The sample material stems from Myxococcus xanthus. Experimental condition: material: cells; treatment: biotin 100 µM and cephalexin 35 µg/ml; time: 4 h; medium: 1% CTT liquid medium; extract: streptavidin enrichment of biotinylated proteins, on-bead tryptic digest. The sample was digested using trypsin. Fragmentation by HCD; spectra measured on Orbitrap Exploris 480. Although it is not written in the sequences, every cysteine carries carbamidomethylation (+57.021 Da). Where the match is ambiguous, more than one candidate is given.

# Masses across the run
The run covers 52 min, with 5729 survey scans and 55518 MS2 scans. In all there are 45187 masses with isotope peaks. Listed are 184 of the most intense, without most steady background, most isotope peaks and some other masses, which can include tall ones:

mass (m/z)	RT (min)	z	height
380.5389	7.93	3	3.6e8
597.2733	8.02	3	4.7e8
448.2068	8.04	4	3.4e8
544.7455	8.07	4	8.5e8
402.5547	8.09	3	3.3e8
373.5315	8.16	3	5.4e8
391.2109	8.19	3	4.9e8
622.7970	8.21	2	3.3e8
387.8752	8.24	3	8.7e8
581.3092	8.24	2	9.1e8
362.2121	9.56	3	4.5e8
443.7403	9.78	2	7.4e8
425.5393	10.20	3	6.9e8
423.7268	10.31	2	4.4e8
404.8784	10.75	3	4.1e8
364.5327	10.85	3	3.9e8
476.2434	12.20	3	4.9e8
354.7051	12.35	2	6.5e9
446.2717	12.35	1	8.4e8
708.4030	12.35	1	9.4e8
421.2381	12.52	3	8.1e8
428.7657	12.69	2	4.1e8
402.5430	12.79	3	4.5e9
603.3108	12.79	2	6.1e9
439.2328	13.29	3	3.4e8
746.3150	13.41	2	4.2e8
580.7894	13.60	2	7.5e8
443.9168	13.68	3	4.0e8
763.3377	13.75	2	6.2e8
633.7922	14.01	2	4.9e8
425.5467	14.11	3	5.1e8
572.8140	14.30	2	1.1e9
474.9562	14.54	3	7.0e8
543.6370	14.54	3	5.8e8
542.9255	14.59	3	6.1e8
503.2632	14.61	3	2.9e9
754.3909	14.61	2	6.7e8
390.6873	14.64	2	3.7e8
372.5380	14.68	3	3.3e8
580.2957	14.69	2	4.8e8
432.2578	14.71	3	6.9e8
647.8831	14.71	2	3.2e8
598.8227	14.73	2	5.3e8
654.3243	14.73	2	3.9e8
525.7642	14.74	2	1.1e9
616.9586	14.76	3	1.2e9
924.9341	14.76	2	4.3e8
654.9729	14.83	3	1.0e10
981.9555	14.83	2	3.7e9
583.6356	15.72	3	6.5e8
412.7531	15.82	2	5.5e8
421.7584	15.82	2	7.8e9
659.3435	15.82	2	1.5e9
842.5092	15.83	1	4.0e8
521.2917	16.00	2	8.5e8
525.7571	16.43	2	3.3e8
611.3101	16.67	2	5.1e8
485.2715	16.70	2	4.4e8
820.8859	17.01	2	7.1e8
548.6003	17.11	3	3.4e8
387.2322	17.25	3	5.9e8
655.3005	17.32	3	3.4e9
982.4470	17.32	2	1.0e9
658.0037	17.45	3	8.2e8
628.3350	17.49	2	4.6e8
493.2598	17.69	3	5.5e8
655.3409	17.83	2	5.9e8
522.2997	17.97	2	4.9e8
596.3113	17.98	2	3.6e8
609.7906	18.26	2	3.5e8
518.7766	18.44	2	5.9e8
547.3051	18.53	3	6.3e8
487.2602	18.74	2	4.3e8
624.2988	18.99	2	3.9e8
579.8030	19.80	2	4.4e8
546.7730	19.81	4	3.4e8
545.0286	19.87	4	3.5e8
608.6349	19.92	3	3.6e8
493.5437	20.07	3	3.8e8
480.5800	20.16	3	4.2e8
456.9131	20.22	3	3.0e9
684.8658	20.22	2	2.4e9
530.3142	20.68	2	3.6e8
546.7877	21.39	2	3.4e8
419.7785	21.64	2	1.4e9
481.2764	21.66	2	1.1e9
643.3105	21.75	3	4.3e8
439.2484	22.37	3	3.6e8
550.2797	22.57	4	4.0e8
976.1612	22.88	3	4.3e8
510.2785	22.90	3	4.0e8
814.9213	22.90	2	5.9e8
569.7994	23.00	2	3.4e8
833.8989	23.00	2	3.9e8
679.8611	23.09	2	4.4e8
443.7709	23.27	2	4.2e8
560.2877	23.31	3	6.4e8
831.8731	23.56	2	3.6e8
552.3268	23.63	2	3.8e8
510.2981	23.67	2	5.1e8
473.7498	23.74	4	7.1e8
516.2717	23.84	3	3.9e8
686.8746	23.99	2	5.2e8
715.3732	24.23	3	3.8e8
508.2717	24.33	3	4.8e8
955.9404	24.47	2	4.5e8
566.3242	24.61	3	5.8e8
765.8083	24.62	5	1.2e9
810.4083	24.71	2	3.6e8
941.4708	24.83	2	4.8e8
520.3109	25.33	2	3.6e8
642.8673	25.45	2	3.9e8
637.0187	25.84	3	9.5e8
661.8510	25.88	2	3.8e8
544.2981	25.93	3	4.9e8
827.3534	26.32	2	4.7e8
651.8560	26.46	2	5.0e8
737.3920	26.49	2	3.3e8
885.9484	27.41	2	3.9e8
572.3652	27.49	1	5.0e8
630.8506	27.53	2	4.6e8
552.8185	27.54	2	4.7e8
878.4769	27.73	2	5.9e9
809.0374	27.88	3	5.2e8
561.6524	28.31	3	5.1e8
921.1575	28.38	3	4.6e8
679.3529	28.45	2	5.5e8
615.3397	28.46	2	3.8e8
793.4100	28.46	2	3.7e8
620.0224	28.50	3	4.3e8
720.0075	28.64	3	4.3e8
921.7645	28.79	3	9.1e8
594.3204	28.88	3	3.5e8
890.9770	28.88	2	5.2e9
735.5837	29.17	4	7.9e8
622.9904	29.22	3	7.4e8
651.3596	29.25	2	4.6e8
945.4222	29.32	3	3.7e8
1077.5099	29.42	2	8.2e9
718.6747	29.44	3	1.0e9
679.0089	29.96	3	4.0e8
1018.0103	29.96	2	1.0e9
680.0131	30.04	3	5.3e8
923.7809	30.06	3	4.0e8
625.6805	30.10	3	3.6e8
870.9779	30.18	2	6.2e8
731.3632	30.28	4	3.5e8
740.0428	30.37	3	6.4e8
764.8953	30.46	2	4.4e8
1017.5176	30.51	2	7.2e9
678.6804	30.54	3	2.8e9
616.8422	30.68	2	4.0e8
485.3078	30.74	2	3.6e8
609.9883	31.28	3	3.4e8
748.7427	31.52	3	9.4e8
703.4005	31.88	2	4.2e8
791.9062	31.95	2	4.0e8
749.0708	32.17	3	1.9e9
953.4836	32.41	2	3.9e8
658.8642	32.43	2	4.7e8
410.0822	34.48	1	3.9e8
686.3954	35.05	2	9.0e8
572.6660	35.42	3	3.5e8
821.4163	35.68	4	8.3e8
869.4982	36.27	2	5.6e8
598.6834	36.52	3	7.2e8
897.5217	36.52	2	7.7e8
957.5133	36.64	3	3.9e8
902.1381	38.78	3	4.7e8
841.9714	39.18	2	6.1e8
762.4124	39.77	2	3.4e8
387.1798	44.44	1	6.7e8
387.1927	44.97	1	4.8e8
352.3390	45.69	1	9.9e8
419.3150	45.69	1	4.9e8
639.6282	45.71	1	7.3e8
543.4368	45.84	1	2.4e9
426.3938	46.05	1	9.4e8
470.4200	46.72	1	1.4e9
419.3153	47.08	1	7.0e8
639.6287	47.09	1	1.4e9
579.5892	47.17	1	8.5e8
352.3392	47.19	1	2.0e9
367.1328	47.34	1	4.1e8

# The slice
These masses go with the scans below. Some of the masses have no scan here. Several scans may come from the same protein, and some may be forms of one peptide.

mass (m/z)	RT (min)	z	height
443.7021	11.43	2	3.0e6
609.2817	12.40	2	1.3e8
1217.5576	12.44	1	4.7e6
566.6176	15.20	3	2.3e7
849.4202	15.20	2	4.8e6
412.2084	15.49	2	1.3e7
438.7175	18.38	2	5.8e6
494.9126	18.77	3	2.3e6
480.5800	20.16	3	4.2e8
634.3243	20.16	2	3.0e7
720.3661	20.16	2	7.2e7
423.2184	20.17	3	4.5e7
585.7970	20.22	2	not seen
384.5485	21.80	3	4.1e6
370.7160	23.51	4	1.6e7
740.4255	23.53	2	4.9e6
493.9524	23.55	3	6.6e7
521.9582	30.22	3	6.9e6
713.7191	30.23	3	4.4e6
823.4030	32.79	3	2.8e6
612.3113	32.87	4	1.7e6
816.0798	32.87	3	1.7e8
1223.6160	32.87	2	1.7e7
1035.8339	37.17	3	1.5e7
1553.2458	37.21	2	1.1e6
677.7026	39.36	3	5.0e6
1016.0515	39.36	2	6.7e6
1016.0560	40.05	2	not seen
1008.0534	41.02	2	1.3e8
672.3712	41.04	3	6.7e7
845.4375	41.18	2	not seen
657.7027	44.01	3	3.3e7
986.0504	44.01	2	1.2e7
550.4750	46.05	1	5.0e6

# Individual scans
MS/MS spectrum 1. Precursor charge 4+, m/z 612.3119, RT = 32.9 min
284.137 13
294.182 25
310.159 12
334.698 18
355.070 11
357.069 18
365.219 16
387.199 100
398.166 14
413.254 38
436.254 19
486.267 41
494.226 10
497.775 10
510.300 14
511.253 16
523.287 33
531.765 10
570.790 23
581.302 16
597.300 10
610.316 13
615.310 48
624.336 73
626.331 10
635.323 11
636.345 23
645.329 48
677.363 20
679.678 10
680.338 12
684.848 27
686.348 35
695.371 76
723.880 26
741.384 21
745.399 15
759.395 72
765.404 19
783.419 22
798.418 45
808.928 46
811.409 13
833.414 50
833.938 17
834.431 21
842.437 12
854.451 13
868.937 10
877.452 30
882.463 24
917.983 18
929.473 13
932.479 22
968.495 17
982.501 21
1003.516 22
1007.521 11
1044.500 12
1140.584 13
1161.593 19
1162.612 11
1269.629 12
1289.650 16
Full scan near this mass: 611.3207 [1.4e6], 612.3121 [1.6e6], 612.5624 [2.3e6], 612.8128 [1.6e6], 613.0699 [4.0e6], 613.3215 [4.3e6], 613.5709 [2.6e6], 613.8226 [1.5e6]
Suggested sequence: NPADLVIDHSVQIDSFATSAAFK
How sure: 99%
Close rivals: none found
From: Aconitate hydratase (acnA, Q1DCK3)
Peak labels: 294.182: y2 +FK; 365.219: y3 +A; 436.254: y4 +A; 523.287: y5 +S; 624.336: y6 +T; 695.371: y7 +A; 842.437: y8 +F; 929.473: y9 +S; 1044.500: y10 +D; 968.495: y18++; 398.166: b4; 511.253: b5 +L; 610.316: b6 +V; 531.765: b10++; 1161.593: b11 +V; 581.302: b11++; 1289.650: b12 +Q; 645.329: b12++; 759.395: b14++ +ID; 677.363: y7-H2O; 570.790: y11-NH3++; 494.226: b5-NH3
Probable co-eluting peptide: KVGGAPWSANLVEHAVFAEVPDR, charge 4, m/z 613.07; its peaks: 387.199: y3; 413.254: b5; 486.267: y4; 615.310: y5; 686.348: y6; 783.419: b8; 833.414: y7; 854.451: b9; 932.479: y8; 1003.516: y9; 1140.584: y10; 1269.629: y11

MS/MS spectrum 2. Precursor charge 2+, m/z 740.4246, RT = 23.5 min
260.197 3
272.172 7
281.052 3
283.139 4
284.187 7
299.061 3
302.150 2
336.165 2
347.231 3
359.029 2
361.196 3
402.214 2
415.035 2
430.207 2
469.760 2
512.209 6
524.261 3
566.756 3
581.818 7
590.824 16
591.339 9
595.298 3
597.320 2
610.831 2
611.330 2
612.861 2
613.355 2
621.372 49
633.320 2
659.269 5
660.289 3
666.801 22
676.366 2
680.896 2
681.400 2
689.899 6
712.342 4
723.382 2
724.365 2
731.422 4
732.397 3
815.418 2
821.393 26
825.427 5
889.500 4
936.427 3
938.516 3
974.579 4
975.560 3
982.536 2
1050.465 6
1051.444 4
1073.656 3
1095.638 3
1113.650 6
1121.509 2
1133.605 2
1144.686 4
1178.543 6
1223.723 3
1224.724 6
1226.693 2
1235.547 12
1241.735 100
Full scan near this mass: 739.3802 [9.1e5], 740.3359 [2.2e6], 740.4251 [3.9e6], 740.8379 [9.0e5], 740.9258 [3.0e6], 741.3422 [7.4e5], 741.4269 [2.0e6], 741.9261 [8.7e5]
Suggested sequence: THPAVNRLPFSLK
How sure: 99%
Close rivals: none found
From: Aconitate hydratase (acnA, Q1DCK3)
Peak labels: 260.197: y2 +LK; 347.231: y3 +S; 974.579: y8; 1073.656: y9 +V; 1144.686: y10 +A; 1241.735: y11 +P; 621.372: y11++; 689.899: y12++ +H; 336.165: b3 +THP; 889.500: b8; 1133.605: b10 +PF; 610.831: b11++ +S; 1223.723: y11-H2O; 1224.724: y11-NH3; 612.861: y11-NH3++; 680.896: y12-H2O++; 302.150: b6-NH3++; 731.422: p-H2O++; 611.330: b11++ 13C; 681.400: y12-H2O++ 13C
Probable co-eluting peptide: FPGGANDPEAYWR, charge 2, m/z 740.34; its peaks: 361.196: y2; 430.207: b5; 524.261: y3; 595.298: y4; 821.393: y6; 1050.465: y8; 1235.547: y11

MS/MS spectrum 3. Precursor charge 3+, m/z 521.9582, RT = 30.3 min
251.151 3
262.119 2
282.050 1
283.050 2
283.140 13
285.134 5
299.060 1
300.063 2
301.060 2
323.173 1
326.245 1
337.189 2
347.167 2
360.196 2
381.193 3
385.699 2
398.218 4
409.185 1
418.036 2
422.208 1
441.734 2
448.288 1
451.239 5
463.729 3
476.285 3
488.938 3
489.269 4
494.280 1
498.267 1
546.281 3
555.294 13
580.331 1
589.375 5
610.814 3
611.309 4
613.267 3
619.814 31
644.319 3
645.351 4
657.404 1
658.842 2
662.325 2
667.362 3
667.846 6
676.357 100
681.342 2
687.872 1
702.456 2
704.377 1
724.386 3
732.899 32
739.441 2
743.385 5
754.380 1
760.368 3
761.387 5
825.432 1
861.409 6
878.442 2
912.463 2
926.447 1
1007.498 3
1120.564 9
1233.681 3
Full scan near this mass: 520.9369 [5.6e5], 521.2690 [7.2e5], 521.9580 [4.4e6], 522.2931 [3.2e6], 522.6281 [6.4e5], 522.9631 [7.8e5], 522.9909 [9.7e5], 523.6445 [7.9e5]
Suggested sequence: VLLENLLRHEDGR
How sure: 99%
Close rivals: none found
From: Aconitate hydratase (acnA, Q1DCK3)
Peak labels: 347.167: y3 +DGR; 613.267: y5 +HE; 441.734: y7++ +LR; 498.267: y8++ +L; 555.294: y9++ +N; 619.814: y10++ +E; 676.357: y11++ +L; 451.239: y11+++; 732.899: y12++ +L; 488.938: y12+++; 326.245: b3 +VLL; 489.269: y8-H2O++; 610.814: y10-H2O++; 667.846: y11-NH3++; 724.386: y12-NH3++

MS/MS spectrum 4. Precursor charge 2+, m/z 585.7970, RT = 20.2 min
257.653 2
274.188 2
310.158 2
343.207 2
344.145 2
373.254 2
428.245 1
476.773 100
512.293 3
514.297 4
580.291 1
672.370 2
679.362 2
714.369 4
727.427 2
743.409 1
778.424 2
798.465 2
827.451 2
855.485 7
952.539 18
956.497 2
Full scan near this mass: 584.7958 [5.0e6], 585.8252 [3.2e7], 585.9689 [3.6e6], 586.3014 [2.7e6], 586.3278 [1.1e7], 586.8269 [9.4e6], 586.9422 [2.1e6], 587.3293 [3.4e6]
Suggested sequence: DVEISFHPAR
How sure: 85%
Close rivals: none found
From: Aconitate hydratase (acnA, Q1DCK3)
Peak labels: 343.207: y3 +PAR; 714.369: y6 +SFH; 827.451: y7 +I; 956.497: y8 +E; 344.145: b3 +DVE

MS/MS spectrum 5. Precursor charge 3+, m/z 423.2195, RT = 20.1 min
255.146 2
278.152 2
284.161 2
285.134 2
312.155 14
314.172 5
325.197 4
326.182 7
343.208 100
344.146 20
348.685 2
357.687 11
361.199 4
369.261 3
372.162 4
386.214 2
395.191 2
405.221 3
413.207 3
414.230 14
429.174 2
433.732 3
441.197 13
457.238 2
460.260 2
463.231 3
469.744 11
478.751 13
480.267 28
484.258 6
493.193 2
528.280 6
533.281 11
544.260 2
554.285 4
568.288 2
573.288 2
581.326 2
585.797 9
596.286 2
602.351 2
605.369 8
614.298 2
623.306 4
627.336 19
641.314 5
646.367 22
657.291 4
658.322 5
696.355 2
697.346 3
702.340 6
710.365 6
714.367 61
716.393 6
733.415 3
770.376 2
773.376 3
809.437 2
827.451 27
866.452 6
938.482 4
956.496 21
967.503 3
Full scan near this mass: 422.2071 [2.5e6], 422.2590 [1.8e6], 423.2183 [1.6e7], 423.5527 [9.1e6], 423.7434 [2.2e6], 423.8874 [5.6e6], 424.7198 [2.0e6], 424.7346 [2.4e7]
Against scan 4, this peptide measures about 97.06 Da heavier. Recurring here: scan 4's y3, y6, y7 and y8. Moved by the same mass: scan 4's b3 to 441.197 (b4 here).
Suggested sequence: PDVEISFHPAR
How sure: 99%
Close rivals: none found
From: Aconitate hydratase (acnA, Q1DCK3)
Peak labels: 343.208: y3 +PAR; 480.267: y4 +H; 627.336: y5 +F; 314.172: y5++; 714.367: y6 +S; 357.687: y6++; 827.451: y7 +I; 414.230: y7++; 956.496: y8 +E; 478.751: y8++; 528.280: y9++ +V; 585.797: y10++ +D; 312.155: b3 +PDV; 441.197: b4 +E; 554.285: b5 +I; 641.314: b6 +S; 325.197: y3-H2O; 326.182: y3-NH3; 696.355: y6-H2O; 697.346: y6-NH3; 348.685: y6-H2O++; 809.437: y7-H2O; 405.221: y7-H2O++; 938.482: y8-H2O; 469.744: y8-H2O++; 623.306: b6-H2O; 770.376: b7-H2O; 284.161: a3; 285.134: FH internal; 344.146: DVE internal

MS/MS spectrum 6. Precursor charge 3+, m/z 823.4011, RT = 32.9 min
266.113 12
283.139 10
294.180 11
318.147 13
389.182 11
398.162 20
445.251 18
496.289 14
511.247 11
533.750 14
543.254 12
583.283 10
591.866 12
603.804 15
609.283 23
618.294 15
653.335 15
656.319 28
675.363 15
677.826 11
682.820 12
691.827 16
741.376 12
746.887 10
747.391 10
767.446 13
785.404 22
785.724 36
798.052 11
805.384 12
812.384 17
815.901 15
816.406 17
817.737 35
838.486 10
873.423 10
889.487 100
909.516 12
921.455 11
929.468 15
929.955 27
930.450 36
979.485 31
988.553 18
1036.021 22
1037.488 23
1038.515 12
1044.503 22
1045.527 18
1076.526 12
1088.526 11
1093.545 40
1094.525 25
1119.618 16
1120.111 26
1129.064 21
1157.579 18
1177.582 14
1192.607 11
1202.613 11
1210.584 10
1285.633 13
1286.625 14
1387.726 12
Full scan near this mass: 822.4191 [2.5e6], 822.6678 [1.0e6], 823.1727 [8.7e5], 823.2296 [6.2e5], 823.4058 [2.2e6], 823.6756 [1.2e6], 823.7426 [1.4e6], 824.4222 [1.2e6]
Compared with scan 1, the neutral mass is about 21.96 Da heavier. Shared peaks include scan 1's b4, b5, y2, y9 and y10. Shifted by that mass, divided by the ion's charge: scan 1's b12++ to 656.319, y18++ to 979.485.
Suggested sequence: NPADLVIDHSVQIDSFATSAAFK and a sodium ion in place of a proton (+21.982 Da), position not fixed by the fragments
How sure: 90%
Close rivals: none found
From: Aconitate hydratase (acnA, Q1DCK3)
Peak labels: 294.180: y2 +FK; 929.468: y9; 1044.503: y10 +D; 1157.579: y11 +I; 1285.633: y12 +Q; 873.423: y16++; 929.955: y17++ +I; 979.485: y18++ +V; 1036.021: y19++ +L; 1093.545: y20++ +D; 1129.064: y21++ +A; 1177.582: y22++ +P; 283.139: b3 +NPA; 398.162: b4 +D; 511.247: b5 +L; 656.319: b12++; 921.455: y17-NH3++; 266.113: b3-NH3; 533.750: b10-H2O++; 583.283: b11-H2O++; 805.384: b15-NH3++; 817.737: p-NH3+++; 930.450: y17++ 13C

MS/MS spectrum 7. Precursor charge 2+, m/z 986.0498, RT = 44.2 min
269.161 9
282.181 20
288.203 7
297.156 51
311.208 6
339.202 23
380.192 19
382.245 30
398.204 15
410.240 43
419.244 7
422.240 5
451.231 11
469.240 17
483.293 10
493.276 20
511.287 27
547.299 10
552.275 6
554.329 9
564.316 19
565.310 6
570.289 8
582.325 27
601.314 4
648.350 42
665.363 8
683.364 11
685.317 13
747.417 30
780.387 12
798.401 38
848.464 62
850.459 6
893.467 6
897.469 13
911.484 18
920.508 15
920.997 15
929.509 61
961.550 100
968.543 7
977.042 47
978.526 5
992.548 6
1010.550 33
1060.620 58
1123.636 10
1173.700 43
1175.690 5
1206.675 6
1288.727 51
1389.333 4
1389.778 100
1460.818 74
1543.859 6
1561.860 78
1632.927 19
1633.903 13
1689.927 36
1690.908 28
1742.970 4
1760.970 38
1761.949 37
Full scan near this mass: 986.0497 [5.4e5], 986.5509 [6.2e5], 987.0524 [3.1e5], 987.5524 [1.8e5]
Suggested sequence: LPAGATATDLVLTVTQMLR
How sure: 99%
Close rivals: none found
From: Aconitate hydratase (acnA, Q1DCK3)
Peak labels: 288.203: y2 +LR; 419.244: y3 +M; 547.299: y4 +Q; 648.350: y5 +T; 747.417: y6 +V; 848.464: y7 +T; 961.550: y8 +L; 1060.620: y9 +V; 1173.700: y10 +L; 1288.727: y11 +D; 1389.778: y12 +T; 1460.818: y13 +A; 1561.860: y14 +T; 1689.927: y16 +GA; 1760.970: y17 +A; 929.509: y18++ +P; 282.181: b3 +LPA; 339.202: b4 +G; 410.240: b5 +A; 511.287: b6 +T; 582.325: b7 +A; 798.401: b9 +TD; 911.484: b10 +L; 1010.550: b11 +V; 1123.636: b12 +L; 1543.859: y14-H2O; 920.508: y18-H2O++; 920.997: y18-NH3++; 493.276: b6-H2O; 564.316: b7-H2O; 665.363: b8-H2O; 780.387: b9-H2O; 893.467: b10-H2O; 992.548: b11-H2O; 1206.675: b13-H2O; 311.208: a4; 382.245: a5; 483.293: a6; 554.329: a7; 977.042: p-H2O++; 297.156: PAGA internal; 398.204: PAGAT internal; 469.240: PAGATA internal

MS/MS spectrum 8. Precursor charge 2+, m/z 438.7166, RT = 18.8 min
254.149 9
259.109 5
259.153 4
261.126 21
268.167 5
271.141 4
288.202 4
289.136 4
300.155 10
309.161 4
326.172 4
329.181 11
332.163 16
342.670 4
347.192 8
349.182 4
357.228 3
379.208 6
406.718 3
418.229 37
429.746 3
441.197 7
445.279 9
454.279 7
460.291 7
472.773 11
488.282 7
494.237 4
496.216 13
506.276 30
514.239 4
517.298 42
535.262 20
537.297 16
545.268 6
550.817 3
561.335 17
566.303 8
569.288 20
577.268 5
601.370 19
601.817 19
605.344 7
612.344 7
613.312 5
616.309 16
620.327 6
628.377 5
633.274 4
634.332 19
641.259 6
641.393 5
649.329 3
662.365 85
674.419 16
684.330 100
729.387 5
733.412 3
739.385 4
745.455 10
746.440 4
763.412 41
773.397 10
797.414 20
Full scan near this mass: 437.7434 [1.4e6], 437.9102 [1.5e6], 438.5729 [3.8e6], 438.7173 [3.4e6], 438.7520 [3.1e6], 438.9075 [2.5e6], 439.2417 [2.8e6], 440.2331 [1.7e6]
Suggested sequence: M(ox)LAWDPK
How sure: 90%
Close rivals: none found
From: Aconitate hydratase (acnA, Q1DCK3)
Peak labels: 545.268: y4; 616.309: y5 +A; 729.387: y6 +L; 261.126: b2 +M(ox)L; 332.163: b3 +A; 633.274: b5 +WD; 268.167: b3-CH4SO; 406.718: p-CH4SO++
Probable co-eluting peptide: SRPIDDIVAEAK, charge 3, m/z 438.57; its peaks: 347.192: y3; 418.229: y4; 454.279: b4; 517.298: y5; 684.330: b6; 797.414: b7

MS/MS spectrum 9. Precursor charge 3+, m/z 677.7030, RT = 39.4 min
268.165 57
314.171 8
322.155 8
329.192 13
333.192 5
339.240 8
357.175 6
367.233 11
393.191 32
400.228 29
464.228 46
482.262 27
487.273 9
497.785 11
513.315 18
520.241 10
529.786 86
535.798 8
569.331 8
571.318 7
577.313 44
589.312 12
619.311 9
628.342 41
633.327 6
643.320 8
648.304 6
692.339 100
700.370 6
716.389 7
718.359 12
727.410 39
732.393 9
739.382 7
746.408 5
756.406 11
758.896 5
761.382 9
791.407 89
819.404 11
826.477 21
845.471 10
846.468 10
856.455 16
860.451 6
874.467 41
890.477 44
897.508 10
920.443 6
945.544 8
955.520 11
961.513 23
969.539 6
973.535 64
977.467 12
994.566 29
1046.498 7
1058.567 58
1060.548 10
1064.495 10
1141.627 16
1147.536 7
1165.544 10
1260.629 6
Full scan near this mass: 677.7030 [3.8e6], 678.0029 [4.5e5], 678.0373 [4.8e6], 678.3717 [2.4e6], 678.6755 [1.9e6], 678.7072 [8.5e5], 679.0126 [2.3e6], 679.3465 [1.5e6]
Suggested sequence: VLLQDFTGVPAVVDLAAM(ox)R
How sure: 99%
Close rivals: none found
From: Aconitate hydratase (acnA, Q1DCK3)
Peak labels: 322.155: y2 +M(ox)R; 393.191: y3 +A; 464.228: y4 +A; 577.313: y5 +L; 692.339: y6 +D; 791.407: y7 +V; 890.477: y8 +V; 961.513: y9 +A; 1058.567: y10 +P; 529.786: y10++; 569.331: b5; 874.467: b8 +FTG; 973.535: b9 +V; 1141.627: b11 +PA; 329.192: y3-CH4SO; 400.228: y4-CH4SO; 513.315: y5-CH4SO; 628.342: y6-CH4SO; 727.410: y7-CH4SO; 826.477: y8-CH4SO; 994.566: y10-CH4SO; 497.785: y10-CH4SO++; 856.455: b8-H2O; 955.520: b9-H2O; 846.468: a8; 945.544: a9; 268.165: VPA internal; 314.171: VVD internal; 357.175: LQD internal; 367.233: VPAV internal; 482.262: PAVVD internal
Probable co-eluting peptide: INTQWLLTSGTTEANAWK, charge 3, m/z 678.68; its peaks: 333.192: y2; 589.312: y5; 643.320: b5; 756.406: b6; 819.404: y7; 920.443: y8; 977.467: y9; 1064.495: y10; 1165.544: y11

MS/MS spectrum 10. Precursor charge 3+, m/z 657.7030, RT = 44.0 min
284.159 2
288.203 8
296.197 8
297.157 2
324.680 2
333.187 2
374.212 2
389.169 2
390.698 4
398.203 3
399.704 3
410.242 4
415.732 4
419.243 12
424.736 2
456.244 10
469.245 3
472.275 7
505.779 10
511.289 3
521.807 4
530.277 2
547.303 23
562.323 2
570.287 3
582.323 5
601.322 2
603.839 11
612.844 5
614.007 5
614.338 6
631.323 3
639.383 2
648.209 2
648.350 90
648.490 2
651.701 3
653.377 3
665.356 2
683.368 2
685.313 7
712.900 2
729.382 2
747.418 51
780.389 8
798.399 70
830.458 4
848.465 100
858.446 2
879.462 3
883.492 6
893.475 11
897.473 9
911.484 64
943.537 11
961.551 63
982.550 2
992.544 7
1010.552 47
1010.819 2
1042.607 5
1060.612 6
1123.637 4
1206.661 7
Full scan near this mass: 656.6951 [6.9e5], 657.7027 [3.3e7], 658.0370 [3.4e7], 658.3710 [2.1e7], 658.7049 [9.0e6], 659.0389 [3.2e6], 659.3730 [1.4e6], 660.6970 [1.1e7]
The same neutral mass as scan 7, at another charge and at about the same time. The peaks in common include that scan's y2, y3, y4, y5, y6, y7, y8 and y9.
Suggested sequence: LPAGATATDLVLTVTQMLR
How sure: 98%
Close rivals: none found
From: Aconitate hydratase (acnA, Q1DCK3)
Peak labels: 288.203: y2 +LR; 419.243: y3 +M; 547.303: y4 +Q; 648.350: y5 +T; 324.680: y5++; 747.418: y6 +V; 374.212: y6++; 848.465: y7 +T; 424.736: y7++; 961.551: y8 +L; 1060.612: y9 +V; 410.242: b5; 511.289: b6 +T; 582.323: b7 +A; 683.368: b8 +T; 798.399: b9 +D; 911.484: b10 +L; 1010.552: b11 +V; 1123.637: b12 +L; 530.277: y4-NH3; 631.323: y5-NH3; 830.458: y7-H2O; 415.732: y7-H2O++; 943.537: y8-H2O; 472.275: y8-H2O++; 1042.607: y9-H2O; 521.807: y9-H2O++; 665.356: b8-H2O; 780.389: b9-H2O; 893.475: b10-H2O; 992.544: b11-H2O; 883.492: a10; 651.701: p-H2O+++; 297.157: PAGA internal; 389.169: TATD internal; 398.203: PAGAT internal

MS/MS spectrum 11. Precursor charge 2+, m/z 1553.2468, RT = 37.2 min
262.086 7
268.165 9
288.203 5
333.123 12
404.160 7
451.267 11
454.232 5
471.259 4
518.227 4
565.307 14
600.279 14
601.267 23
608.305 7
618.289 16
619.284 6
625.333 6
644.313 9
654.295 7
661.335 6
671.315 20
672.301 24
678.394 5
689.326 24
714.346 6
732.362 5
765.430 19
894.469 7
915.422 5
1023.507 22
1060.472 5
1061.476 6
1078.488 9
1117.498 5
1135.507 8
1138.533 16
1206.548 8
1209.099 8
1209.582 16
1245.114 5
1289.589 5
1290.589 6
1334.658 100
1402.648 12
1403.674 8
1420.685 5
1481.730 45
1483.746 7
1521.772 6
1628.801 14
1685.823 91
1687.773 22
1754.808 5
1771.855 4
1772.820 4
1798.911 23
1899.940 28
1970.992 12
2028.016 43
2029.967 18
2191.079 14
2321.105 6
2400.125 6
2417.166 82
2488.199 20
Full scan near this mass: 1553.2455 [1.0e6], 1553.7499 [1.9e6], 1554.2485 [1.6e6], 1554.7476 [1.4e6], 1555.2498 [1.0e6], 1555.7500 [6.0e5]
Suggested sequence: ATIANM(ox)APEYGATIGFFPVDEESLNYLR
How sure: 99%
Close rivals: none found
From: Aconitate hydratase (acnA, Q1DCK3)
Peak labels: 288.203: y2 +LR; 451.267: y3 +Y; 565.307: y4 +N; 678.394: y5 +L; 765.430: y6 +S; 894.469: y7 +E; 1023.507: y8 +E; 1138.533: y9 +D; 1334.658: y11 +PV; 1481.730: y12 +F; 1628.801: y13 +F; 1685.823: y14 +G; 1798.911: y15 +I; 1899.940: y16 +T; 1970.992: y17 +A; 2028.016: y18 +G; 2191.079: y19 +Y; 2417.166: y21 +PE; 1209.099: y21++; 2488.199: y22 +A; 471.259: b5; 618.289: b6 +M(ox); 689.326: b7 +A; 915.422: b9 +PE; 1078.488: b10 +Y; 1135.507: b11 +G; 1206.548: b12 +A; 1420.685: b14 +TI; 1771.855: b17 +GFF; 2400.125: y21-NH3; 268.165: b3-H2O; 454.232: b5-NH3; 600.279: b6-H2O; 601.267: b6-NH3; 625.333: b7-CH4SO; 671.315: b7-H2O; 672.301: b7-NH3; 1060.472: b10-H2O; 1061.476: b10-NH3; 1117.498: b11-H2O; 1289.589: b13-H2O; 1290.589: b13-NH3; 1402.648: b14-H2O; 1403.674: b14-NH3; 1754.808: b17-NH3; 661.335: a7; 262.086: NM(ox) internal; 333.123: ANM(ox) internal; 404.160: ANM(ox)A internal; 518.227: PEYGA internal

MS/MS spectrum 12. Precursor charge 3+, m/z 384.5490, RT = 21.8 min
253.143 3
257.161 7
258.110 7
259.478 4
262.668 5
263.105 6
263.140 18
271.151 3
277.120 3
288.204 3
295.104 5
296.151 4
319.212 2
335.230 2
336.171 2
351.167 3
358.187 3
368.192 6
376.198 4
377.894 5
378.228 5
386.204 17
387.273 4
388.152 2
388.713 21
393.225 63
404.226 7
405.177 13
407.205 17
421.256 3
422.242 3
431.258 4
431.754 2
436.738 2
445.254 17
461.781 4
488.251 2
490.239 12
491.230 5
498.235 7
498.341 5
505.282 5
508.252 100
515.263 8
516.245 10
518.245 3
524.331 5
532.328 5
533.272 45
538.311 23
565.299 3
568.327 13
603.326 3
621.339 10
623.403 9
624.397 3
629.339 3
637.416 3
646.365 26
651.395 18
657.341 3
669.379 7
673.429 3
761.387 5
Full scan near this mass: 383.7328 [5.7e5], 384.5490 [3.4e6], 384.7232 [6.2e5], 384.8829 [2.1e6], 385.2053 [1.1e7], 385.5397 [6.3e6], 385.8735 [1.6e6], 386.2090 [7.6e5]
Suggested sequence: THPAVNRLPF
How sure: 99%
Close rivals: none found
From: Aconitate hydratase (acnA, Q1DCK3)
Peak labels: 263.140: y2 +PF; 532.328: y4 +RL; 646.365: y5 +N; 336.171: b3 +THP; 407.205: b4 +A; 388.713: b7++ +VNR; 445.254: b8++ +L; 629.339: y5-NH3; 436.738: b8-NH3++

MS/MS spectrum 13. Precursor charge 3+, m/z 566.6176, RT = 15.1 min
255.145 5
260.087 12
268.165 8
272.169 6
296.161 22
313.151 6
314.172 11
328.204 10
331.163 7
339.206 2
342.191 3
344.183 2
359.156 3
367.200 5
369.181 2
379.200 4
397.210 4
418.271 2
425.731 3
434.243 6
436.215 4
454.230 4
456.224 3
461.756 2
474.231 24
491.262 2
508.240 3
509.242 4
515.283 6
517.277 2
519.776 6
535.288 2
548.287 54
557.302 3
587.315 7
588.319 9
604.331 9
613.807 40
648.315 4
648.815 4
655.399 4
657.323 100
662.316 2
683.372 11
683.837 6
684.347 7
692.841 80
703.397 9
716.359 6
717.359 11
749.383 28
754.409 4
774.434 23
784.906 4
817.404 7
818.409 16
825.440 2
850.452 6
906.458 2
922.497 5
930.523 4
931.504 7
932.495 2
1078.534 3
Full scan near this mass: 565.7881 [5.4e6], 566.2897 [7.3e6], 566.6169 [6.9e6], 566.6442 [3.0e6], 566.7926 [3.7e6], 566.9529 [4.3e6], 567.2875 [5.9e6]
Suggested sequence: EALASMGGNPDRINPR
How sure: 99%
Close rivals: none found
From: Aconitate hydratase (acnA, Q1DCK3)
Peak labels: 272.169: y2 +PR; 655.399: y5 +RIN; 328.204: y5++; 434.243: y7++ +PD; 491.262: y8++ +N; 519.776: y9++ +G; 548.287: y10++ +G; 613.807: y11++ +M; 657.323: y12++ +S; 692.841: y13++ +A; 749.383: y14++ +L; 784.906: y15++ +A; 314.172: b3 +EAL; 255.145: y2-NH3; 850.452: y7-NH3; 425.731: y7-NH3++; 1078.534: y10-NH3; 648.815: y12-NH3++; 683.837: y13-H2O++; 296.161: b3-H2O; 367.200: b4-H2O; 454.230: b5-H2O
Probable co-eluting peptide: SDGVAVADSIAK, charge 2, m/z 566.79; its peaks: 260.087: b3; 359.156: b4; 604.331: y6; 703.397: y7; 774.434: y8; 930.523: y10

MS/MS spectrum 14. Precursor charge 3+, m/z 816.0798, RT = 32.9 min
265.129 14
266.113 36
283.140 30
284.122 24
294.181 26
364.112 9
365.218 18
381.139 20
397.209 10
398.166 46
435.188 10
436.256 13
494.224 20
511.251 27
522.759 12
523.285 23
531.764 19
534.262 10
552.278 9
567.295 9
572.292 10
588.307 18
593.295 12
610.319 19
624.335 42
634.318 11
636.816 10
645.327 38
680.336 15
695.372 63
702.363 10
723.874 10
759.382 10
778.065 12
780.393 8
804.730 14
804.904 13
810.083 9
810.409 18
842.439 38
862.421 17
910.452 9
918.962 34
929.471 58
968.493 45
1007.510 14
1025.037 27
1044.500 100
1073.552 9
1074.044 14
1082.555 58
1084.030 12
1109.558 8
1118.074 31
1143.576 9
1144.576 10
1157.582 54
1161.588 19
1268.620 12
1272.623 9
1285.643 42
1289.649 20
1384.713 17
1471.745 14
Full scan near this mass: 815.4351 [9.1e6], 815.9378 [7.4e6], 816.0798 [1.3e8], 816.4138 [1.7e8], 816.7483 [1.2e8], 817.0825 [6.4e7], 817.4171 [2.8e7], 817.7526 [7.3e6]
Same neutral mass as scan 1, in a different charge state and at about the same time. Recurring here: that scan's y4, y5, y6, y7, y8, y9, y10 and y18++.
Suggested sequence: NPADLVIDHSVQIDSFATSAAFK
How sure: 99%
Close rivals: none found
From: Aconitate hydratase (acnA, Q1DCK3)
Peak labels: 294.181: y2 +FK; 365.218: y3 +A; 436.256: y4 +A; 523.285: y5 +S; 624.335: y6 +T; 695.372: y7 +A; 842.439: y8 +F; 929.471: y9 +S; 1044.500: y10 +D; 1157.582: y11 +I; 1285.643: y12 +Q; 1384.713: y13 +V; 1471.745: y14 +S; 804.904: y15++ +H; 862.421: y16++ +D; 918.962: y17++ +I; 968.493: y18++ +V; 1025.037: y19++ +L; 1082.555: y20++ +D; 1118.074: y21++ +A; 778.065: y22+++ +P; 283.140: b3 +NPA; 398.166: b4 +D; 511.251: b5 +L; 610.319: b6 +V; 531.764: b10++; 1161.588: b11 +V; 1289.649: b12 +Q; 645.327: b12++; 759.382: b14++ +ID; 1268.620: y12-NH3; 634.318: y12-H2O++; 910.452: y17-NH3++; 1073.552: y20-H2O++; 1074.044: y20-NH3++; 1109.558: y21-NH3++; 265.129: b3-H2O; 266.113: b3-NH3; 381.139: b4-NH3; 494.224: b5-NH3; 593.295: b6-NH3; 1143.576: b11-H2O; 572.292: b11-H2O++; 1272.623: b12-NH3; 636.816: b12-NH3++; 810.083: p-H2O+++; 810.409: p-NH3+++; 284.122: PAD internal; 397.209: PADL internal; 1144.576: b11-H2O 13C

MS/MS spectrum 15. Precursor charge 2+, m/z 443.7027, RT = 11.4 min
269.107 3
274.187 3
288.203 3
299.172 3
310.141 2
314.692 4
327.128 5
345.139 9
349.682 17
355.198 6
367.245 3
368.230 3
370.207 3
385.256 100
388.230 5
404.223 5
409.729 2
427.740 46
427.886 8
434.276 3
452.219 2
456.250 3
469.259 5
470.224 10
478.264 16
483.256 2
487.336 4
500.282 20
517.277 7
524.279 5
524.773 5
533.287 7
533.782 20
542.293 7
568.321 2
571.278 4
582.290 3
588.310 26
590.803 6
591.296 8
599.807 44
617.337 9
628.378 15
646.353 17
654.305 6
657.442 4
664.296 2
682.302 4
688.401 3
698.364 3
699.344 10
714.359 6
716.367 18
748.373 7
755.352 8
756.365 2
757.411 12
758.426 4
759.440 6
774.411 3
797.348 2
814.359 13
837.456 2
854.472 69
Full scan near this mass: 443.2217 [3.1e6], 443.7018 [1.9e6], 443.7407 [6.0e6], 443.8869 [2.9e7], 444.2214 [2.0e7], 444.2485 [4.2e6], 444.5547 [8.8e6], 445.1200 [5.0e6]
Suggested sequence: MTDSFGTK
How sure: 90%
Close rivals: none found
From: Aconitate hydratase (acnA, Q1DCK3)
Peak labels: 654.305: y6; 755.352: y7 +T
Probable co-eluting peptide: GLQAENVR, charge 2, m/z 443.74; its peaks: 274.187: y2; 299.172: b3; 370.207: b4; 388.230: y3; 517.277: y4; 588.310: y5; 716.367: y6

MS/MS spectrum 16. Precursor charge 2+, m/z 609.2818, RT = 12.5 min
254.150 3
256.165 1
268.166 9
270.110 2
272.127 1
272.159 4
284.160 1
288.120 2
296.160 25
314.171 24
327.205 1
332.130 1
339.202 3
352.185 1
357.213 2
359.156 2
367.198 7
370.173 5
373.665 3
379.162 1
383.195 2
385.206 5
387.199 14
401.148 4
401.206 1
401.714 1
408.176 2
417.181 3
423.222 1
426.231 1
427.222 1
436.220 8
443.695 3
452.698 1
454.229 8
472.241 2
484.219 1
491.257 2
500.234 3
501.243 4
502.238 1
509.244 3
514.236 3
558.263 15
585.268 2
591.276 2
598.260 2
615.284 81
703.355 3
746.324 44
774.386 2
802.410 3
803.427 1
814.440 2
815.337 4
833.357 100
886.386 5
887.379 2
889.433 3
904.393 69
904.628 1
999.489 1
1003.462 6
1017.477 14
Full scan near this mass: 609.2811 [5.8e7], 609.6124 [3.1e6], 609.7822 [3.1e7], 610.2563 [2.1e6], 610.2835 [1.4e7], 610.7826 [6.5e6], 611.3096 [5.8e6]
Against scan 13, this peptide measures about 480.28 Da lighter. Recurring here: scan 13's b3. Moved by the same mass, divided by the ion's charge: scan 13's y11++ to 373.665 (y7++ here), y12++ to 417.181 (y8++ here), y13++ to 452.698 (y9++ here), y14++ to 509.244 (y10++ here).
Suggested sequence: EALASMGGNPDR
How sure: 99%
Close rivals: none found
From: Aconitate hydratase (acnA, Q1DCK3)
Peak labels: 387.199: y3 +PDR; 501.243: y4 +N; 558.263: y5 +G; 615.284: y6 +G; 746.324: y7 +M; 373.665: y7++; 833.357: y8 +S; 417.181: y8++; 904.393: y9 +A; 452.698: y9++; 1017.477: y10 +L; 509.244: y10++; 314.171: b3 +EAL; 385.206: b4 +A; 472.241: b5 +S; 370.173: y3-NH3; 484.219: y4-NH3; 598.260: y6-NH3; 408.176: y8-H2O++; 886.386: y9-H2O; 443.695: y9-H2O++; 500.234: y10-H2O++; 296.160: b3-H2O; 367.198: b4-H2O; 454.229: b5-H2O; 585.268: b6-H2O; 357.213: a4; 254.150: LAS-H2O internal; 256.165: ALA internal; 272.159: LAS internal

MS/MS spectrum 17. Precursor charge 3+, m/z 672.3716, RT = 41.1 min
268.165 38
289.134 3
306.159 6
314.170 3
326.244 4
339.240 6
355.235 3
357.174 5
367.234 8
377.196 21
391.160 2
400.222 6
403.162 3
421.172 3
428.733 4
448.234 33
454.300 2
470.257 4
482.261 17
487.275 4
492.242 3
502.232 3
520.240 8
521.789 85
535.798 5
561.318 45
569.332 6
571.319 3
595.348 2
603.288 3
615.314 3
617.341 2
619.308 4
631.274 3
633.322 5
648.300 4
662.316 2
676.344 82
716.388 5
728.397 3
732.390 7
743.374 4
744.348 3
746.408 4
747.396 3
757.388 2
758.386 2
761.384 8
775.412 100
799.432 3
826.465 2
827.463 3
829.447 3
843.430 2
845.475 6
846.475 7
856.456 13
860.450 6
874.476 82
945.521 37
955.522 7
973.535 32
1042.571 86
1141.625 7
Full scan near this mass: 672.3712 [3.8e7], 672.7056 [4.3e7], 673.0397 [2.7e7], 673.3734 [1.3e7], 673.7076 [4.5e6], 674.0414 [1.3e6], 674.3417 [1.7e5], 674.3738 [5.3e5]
Relative to scan 9, this peptide measures about 15.99 Da lighter. Recurring here: that scan's b5, b9 and b11. Moved by the same mass: that scan's y2 to 306.159, y3 to 377.196, y4 to 448.234, y5 to 561.318, y6 to 676.344.
Suggested sequence: VLLQDFTGVPAVVDLAAMR
How sure: 99%
Close rivals: none found
From: Aconitate hydratase (acnA, Q1DCK3)
Peak labels: 306.159: y2 +MR; 377.196: y3 +A; 448.234: y4 +A; 561.318: y5 +L; 676.344: y6 +D; 775.412: y7 +V; 945.521: y9 +AV; 1042.571: y10 +P; 521.789: y10++; 571.319: y11++ +V; 326.244: b3 +VLL; 454.300: b4 +Q; 569.332: b5 +D; 973.535: b9; 1141.625: b11 +PA; 289.134: y2-NH3; 758.386: y7-NH3; 799.432: b7-H2O; 856.456: b8-H2O; 955.522: b9-H2O; 268.165: VPA internal; 314.170: VVD internal; 355.235: LLQ internal; 357.174: LQD internal; 367.234: VPAV internal; 391.160: QDF internal; 421.172: DFTG internal; 482.261: PAVVD internal; 595.348: PAVVDL internal

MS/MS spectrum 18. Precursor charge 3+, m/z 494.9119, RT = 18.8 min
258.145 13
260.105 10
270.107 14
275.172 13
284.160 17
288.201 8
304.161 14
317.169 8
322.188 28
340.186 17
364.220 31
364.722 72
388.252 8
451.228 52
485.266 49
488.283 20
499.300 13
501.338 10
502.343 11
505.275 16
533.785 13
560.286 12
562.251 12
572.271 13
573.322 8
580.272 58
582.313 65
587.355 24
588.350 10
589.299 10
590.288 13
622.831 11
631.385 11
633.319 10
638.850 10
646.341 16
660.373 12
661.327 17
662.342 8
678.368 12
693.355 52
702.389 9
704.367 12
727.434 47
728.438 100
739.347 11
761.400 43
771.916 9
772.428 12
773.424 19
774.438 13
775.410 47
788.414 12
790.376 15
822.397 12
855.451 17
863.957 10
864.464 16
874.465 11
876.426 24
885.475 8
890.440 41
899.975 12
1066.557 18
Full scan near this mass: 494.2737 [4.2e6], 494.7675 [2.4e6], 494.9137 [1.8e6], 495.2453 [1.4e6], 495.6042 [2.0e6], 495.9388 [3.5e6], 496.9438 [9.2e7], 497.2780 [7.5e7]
Suggested sequence: AFKENAELEFER
How sure: 99%
Close rivals: none found
From: Aconitate hydratase (acnA, Q1DCK3)
Peak labels: 304.161: y2 +ER; 451.228: y3 +F; 580.272: y4 +E; 693.355: y5 +L; 822.397: y6 +E; 590.288: b5; 661.327: b6 +A; 790.376: b7 +E

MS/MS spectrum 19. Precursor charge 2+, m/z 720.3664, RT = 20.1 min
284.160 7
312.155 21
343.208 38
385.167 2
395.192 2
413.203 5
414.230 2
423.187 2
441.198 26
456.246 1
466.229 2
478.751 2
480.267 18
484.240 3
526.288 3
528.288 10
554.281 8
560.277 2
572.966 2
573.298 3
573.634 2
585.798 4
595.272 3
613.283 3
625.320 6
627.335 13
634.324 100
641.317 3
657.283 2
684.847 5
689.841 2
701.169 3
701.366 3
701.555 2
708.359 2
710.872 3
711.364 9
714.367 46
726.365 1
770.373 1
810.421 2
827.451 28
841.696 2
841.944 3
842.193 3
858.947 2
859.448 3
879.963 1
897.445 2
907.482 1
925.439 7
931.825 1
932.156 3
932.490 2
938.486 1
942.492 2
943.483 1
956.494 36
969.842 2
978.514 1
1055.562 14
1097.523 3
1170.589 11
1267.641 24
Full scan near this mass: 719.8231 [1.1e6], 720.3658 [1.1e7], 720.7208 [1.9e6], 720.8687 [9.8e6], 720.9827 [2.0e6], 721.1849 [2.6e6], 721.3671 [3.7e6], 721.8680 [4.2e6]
Relative to scan 5, this peptide measures about 172.08 Da heavier. The two peak together, so the shorter may have broken off the longer in the ion source. The peaks in common include that scan's y5, y6, y7, y7++, y8, y8++, y9++ and y10++. Shifted by that mass: scan 5's b3 to 484.240 (b5 here), b4 to 613.283 (b6 here), b5 to 726.365 (b7 here).
Suggested sequence: ATPDVEISFHPAR
How sure: 99%
Close rivals: none found
From: Aconitate hydratase (acnA, Q1DCK3)
Peak labels: 343.208: y3 +PAR; 480.267: y4 +H; 627.335: y5 +F; 714.367: y6 +S; 827.451: y7 +I; 414.230: y7++; 956.494: y8 +E; 478.751: y8++; 1055.562: y9 +V; 528.288: y9++; 1170.589: y10 +D; 585.798: y10++; 1267.641: y11 +P; 634.324: y11++; 684.847: y12++ +T; 385.167: b4; 484.240: b5 +V; 613.283: b6 +E; 726.365: b7 +I; 1097.523: b10 +SFH; 810.421: y7-NH3; 938.486: y8-H2O; 625.320: y11-H2O++; 466.229: b5-H2O; 595.272: b6-H2O; 708.359: b7-H2O; 456.246: a5; 711.364: p-H2O++; 312.155: PDV internal; 413.203: TPDV internal; 441.198: PDVE internal; 554.281: PDVEI internal; 641.317: PDVEIS internal

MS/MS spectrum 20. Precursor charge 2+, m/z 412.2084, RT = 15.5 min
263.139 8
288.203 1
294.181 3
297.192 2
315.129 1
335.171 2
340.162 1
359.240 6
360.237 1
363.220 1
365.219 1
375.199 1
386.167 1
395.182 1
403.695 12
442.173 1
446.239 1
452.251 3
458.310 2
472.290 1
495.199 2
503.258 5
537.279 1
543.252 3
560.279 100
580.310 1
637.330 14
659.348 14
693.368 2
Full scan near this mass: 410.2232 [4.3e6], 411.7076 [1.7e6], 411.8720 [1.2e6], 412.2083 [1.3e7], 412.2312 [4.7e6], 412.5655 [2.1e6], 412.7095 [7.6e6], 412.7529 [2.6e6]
Suggested sequence: WGQSAFK
How sure: 99%
Close rivals: none found
From: Aconitate hydratase (acnA, Q1DCK3)
Peak labels: 294.181: y2 +FK; 365.219: y3 +A; 452.251: y4 +S; 580.310: y5 +Q; 637.330: y6 +G; 442.173: b4-NH3; 403.695: p-NH3++

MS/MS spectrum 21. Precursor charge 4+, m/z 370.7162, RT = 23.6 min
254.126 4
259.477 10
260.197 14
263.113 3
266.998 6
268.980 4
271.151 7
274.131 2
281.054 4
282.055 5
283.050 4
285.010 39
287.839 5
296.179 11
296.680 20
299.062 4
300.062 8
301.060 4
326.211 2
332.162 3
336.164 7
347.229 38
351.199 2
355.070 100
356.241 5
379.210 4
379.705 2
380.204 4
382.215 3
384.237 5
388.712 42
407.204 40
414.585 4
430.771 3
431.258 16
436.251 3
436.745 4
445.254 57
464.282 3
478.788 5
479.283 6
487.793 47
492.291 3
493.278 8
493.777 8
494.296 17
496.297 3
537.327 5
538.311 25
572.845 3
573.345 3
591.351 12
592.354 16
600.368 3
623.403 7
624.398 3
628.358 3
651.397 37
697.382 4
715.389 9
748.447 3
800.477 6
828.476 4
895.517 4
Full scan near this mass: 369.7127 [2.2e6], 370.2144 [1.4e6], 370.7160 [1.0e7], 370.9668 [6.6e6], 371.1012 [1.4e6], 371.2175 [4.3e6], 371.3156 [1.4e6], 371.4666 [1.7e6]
The same neutral mass as scan 2, at another charge and at about the same time. The peaks in common include scan 2's b3, y2 and y3.
Suggested sequence: THPAVNRLPFSLK
How sure: 99%
Close rivals: none found
From: Aconitate hydratase (acnA, Q1DCK3)
Peak labels: 260.197: y2 +LK; 347.229: y3 +S; 494.296: y4 +F; 591.351: y5 +P; 296.179: y5++; 430.771: y7++ +RL; 487.793: y8++ +N; 537.327: y9++ +V; 572.845: y10++ +A; 414.585: y11+++ +P; 336.164: b3 +THP; 407.204: b4 +A; 388.712: b7++ +VNR; 259.477: b7+++; 445.254: b8++ +L; 493.777: b9++ +P; 573.345: y5-H2O; 478.788: y8-H2O++; 479.283: y8-NH3++; 379.705: b7-H2O++; 436.251: b8-H2O++; 436.745: b8-NH3++; 379.210: a4; 271.151: NR internal; 332.162: PFS internal; 384.237: NRL internal; 538.311: PAVNR internal; 651.397: PAVNRL internal

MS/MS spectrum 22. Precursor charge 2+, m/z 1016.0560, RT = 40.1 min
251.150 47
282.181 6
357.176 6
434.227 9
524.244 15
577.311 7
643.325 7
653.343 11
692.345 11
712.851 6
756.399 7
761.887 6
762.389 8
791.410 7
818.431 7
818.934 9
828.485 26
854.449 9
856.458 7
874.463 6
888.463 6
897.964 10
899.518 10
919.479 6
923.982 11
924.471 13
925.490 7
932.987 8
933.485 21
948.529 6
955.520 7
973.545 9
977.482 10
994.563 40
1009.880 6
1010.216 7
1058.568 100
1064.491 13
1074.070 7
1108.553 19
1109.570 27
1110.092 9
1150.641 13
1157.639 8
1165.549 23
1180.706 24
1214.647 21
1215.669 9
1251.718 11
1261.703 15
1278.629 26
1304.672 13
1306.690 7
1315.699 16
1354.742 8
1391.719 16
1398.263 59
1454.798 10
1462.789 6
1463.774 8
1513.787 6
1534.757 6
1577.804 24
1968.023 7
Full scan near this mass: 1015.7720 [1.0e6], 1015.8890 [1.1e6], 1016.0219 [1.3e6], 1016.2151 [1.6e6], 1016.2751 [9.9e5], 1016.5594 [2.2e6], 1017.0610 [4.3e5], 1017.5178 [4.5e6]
The same neutral mass as scan 9, at another charge. Recurring here: scan 9's b8, b9, y5, y6, y7 and y10.
Suggested sequence: VLLQDFTGVPAVVDLAAM(ox)R
How sure: 90%
Close rivals: none found
From: Aconitate hydratase (acnA, Q1DCK3)
Peak labels: 577.311: y5; 692.345: y6 +D; 791.410: y7 +V; 1058.568: y10 +PAV; 1157.639: y11 +V; 1214.647: y12 +G; 1315.699: y13 +T; 1462.789: y14 +F; 1577.804: y15 +D; 874.463: b8; 973.545: b9 +V; 1454.798: b14; 856.458: b8-H2O; 955.520: b9-H2O; 357.176: LQD internal

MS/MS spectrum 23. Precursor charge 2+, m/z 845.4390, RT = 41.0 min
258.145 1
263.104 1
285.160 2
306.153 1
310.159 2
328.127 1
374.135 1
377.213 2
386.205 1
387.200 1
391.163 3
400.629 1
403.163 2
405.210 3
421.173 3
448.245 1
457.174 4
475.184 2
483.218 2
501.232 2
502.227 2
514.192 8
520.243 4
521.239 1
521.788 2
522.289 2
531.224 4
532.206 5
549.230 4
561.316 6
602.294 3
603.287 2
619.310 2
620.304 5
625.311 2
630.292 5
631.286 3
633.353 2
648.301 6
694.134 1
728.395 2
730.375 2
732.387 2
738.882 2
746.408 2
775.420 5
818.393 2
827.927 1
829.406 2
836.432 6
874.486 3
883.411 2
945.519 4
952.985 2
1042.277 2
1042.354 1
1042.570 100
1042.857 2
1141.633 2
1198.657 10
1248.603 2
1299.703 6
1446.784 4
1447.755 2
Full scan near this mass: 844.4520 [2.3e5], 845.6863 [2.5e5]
Against scan 17, this peptide measures about 325.23 Da lighter. Recurring here: scan 17's y5, y7, y9, y10 and y10++. Moved by the same mass: that scan's b9 to 648.301 (b6 here).
Suggested sequence: QDFTGVPAVVDLAAMR
How sure: 99%
Close rivals: none found
From: Aconitate hydratase (acnA, Q1DCK3)
Peak labels: 561.316: y5; 775.420: y7 +VD; 874.486: y8 +V; 945.519: y9 +A; 1042.570: y10 +P; 521.788: y10++; 1141.633: y11 +V; 1198.657: y12 +G; 1299.703: y13 +T; 1446.784: y14 +F; 391.163: b3 +QDF; 549.230: b5 +TG; 648.301: b6 +V; 374.135: b3-NH3; 475.184: b4-NH3; 531.224: b5-H2O; 532.206: b5-NH3; 630.292: b6-H2O; 521.239: a5; 620.304: a6; 836.432: p-H2O++; 258.145: TGV internal; 263.104: DF internal; 405.210: FTGV internal; 421.173: DFTG internal; 522.289: y10++ 13C

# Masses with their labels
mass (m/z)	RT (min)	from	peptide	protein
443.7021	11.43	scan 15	MTDSFGTK	acnA
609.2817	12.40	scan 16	EALASMGGNPDR	acnA
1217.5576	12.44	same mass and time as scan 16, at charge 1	EALASMGGNPDR	acnA
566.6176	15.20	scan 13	EALASMGGNPDRINPR	acnA
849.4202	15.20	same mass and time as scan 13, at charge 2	EALASMGGNPDRINPR	acnA
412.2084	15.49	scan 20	WGQSAFK	acnA
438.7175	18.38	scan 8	M(ox)LAWDPK	acnA
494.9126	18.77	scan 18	AFKENAELEFER	acnA
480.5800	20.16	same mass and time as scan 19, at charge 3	ATPDVEISFHPAR	acnA
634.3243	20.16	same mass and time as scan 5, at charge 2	PDVEISFHPAR	acnA
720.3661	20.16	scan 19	ATPDVEISFHPAR	acnA
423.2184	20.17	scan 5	PDVEISFHPAR	acnA
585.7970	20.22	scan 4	DVEISFHPAR	acnA
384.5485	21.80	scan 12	THPAVNRLPF	acnA
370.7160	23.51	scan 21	THPAVNRLPFSLK	acnA
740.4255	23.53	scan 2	THPAVNRLPFSLK	acnA
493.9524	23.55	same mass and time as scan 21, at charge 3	THPAVNRLPFSLK	acnA
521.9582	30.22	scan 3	VLLENLLRHEDGR	acnA
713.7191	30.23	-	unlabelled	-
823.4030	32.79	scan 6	NPADLVIDHSVQIDSFATSAAFK with a sodium ion in place of a proton (+21.982 Da) (unlocalised)	acnA
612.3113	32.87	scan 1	NPADLVIDHSVQIDSFATSAAFK	acnA
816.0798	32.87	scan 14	NPADLVIDHSVQIDSFATSAAFK	acnA
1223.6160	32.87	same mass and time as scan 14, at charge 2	NPADLVIDHSVQIDSFATSAAFK	acnA
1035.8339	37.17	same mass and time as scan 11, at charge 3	ATIANM(ox)APEYGATIGFFPVDEESLNYLR	acnA
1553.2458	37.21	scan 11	ATIANM(ox)APEYGATIGFFPVDEESLNYLR	acnA
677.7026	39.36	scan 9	VLLQDFTGVPAVVDLAAM(ox)R	acnA
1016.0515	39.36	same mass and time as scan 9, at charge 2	VLLQDFTGVPAVVDLAAM(ox)R	acnA
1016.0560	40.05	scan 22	VLLQDFTGVPAVVDLAAM(ox)R	acnA
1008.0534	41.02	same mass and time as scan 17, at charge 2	VLLQDFTGVPAVVDLAAMR	acnA
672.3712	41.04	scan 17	VLLQDFTGVPAVVDLAAMR	acnA
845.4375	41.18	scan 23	QDFTGVPAVVDLAAMR	acnA
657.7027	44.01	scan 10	LPAGATATDLVLTVTQMLR	acnA
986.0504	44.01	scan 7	LPAGATATDLVLTVTQMLR	acnA
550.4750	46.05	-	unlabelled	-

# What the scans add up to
- Scans 1, 2, 3, 4, 5, 6, 7, 8, 9, 10, 11, 12, 13, 14, 15, 16, 17, 18, 19, 20, 21, 22 and 23: 17 peptides of Aconitate hydratase (acnA, Q1DCK3). These scans cover residues 1-8, 29-54, 64-150, 160-166, 252-270 and 295-322 of its 909 residues.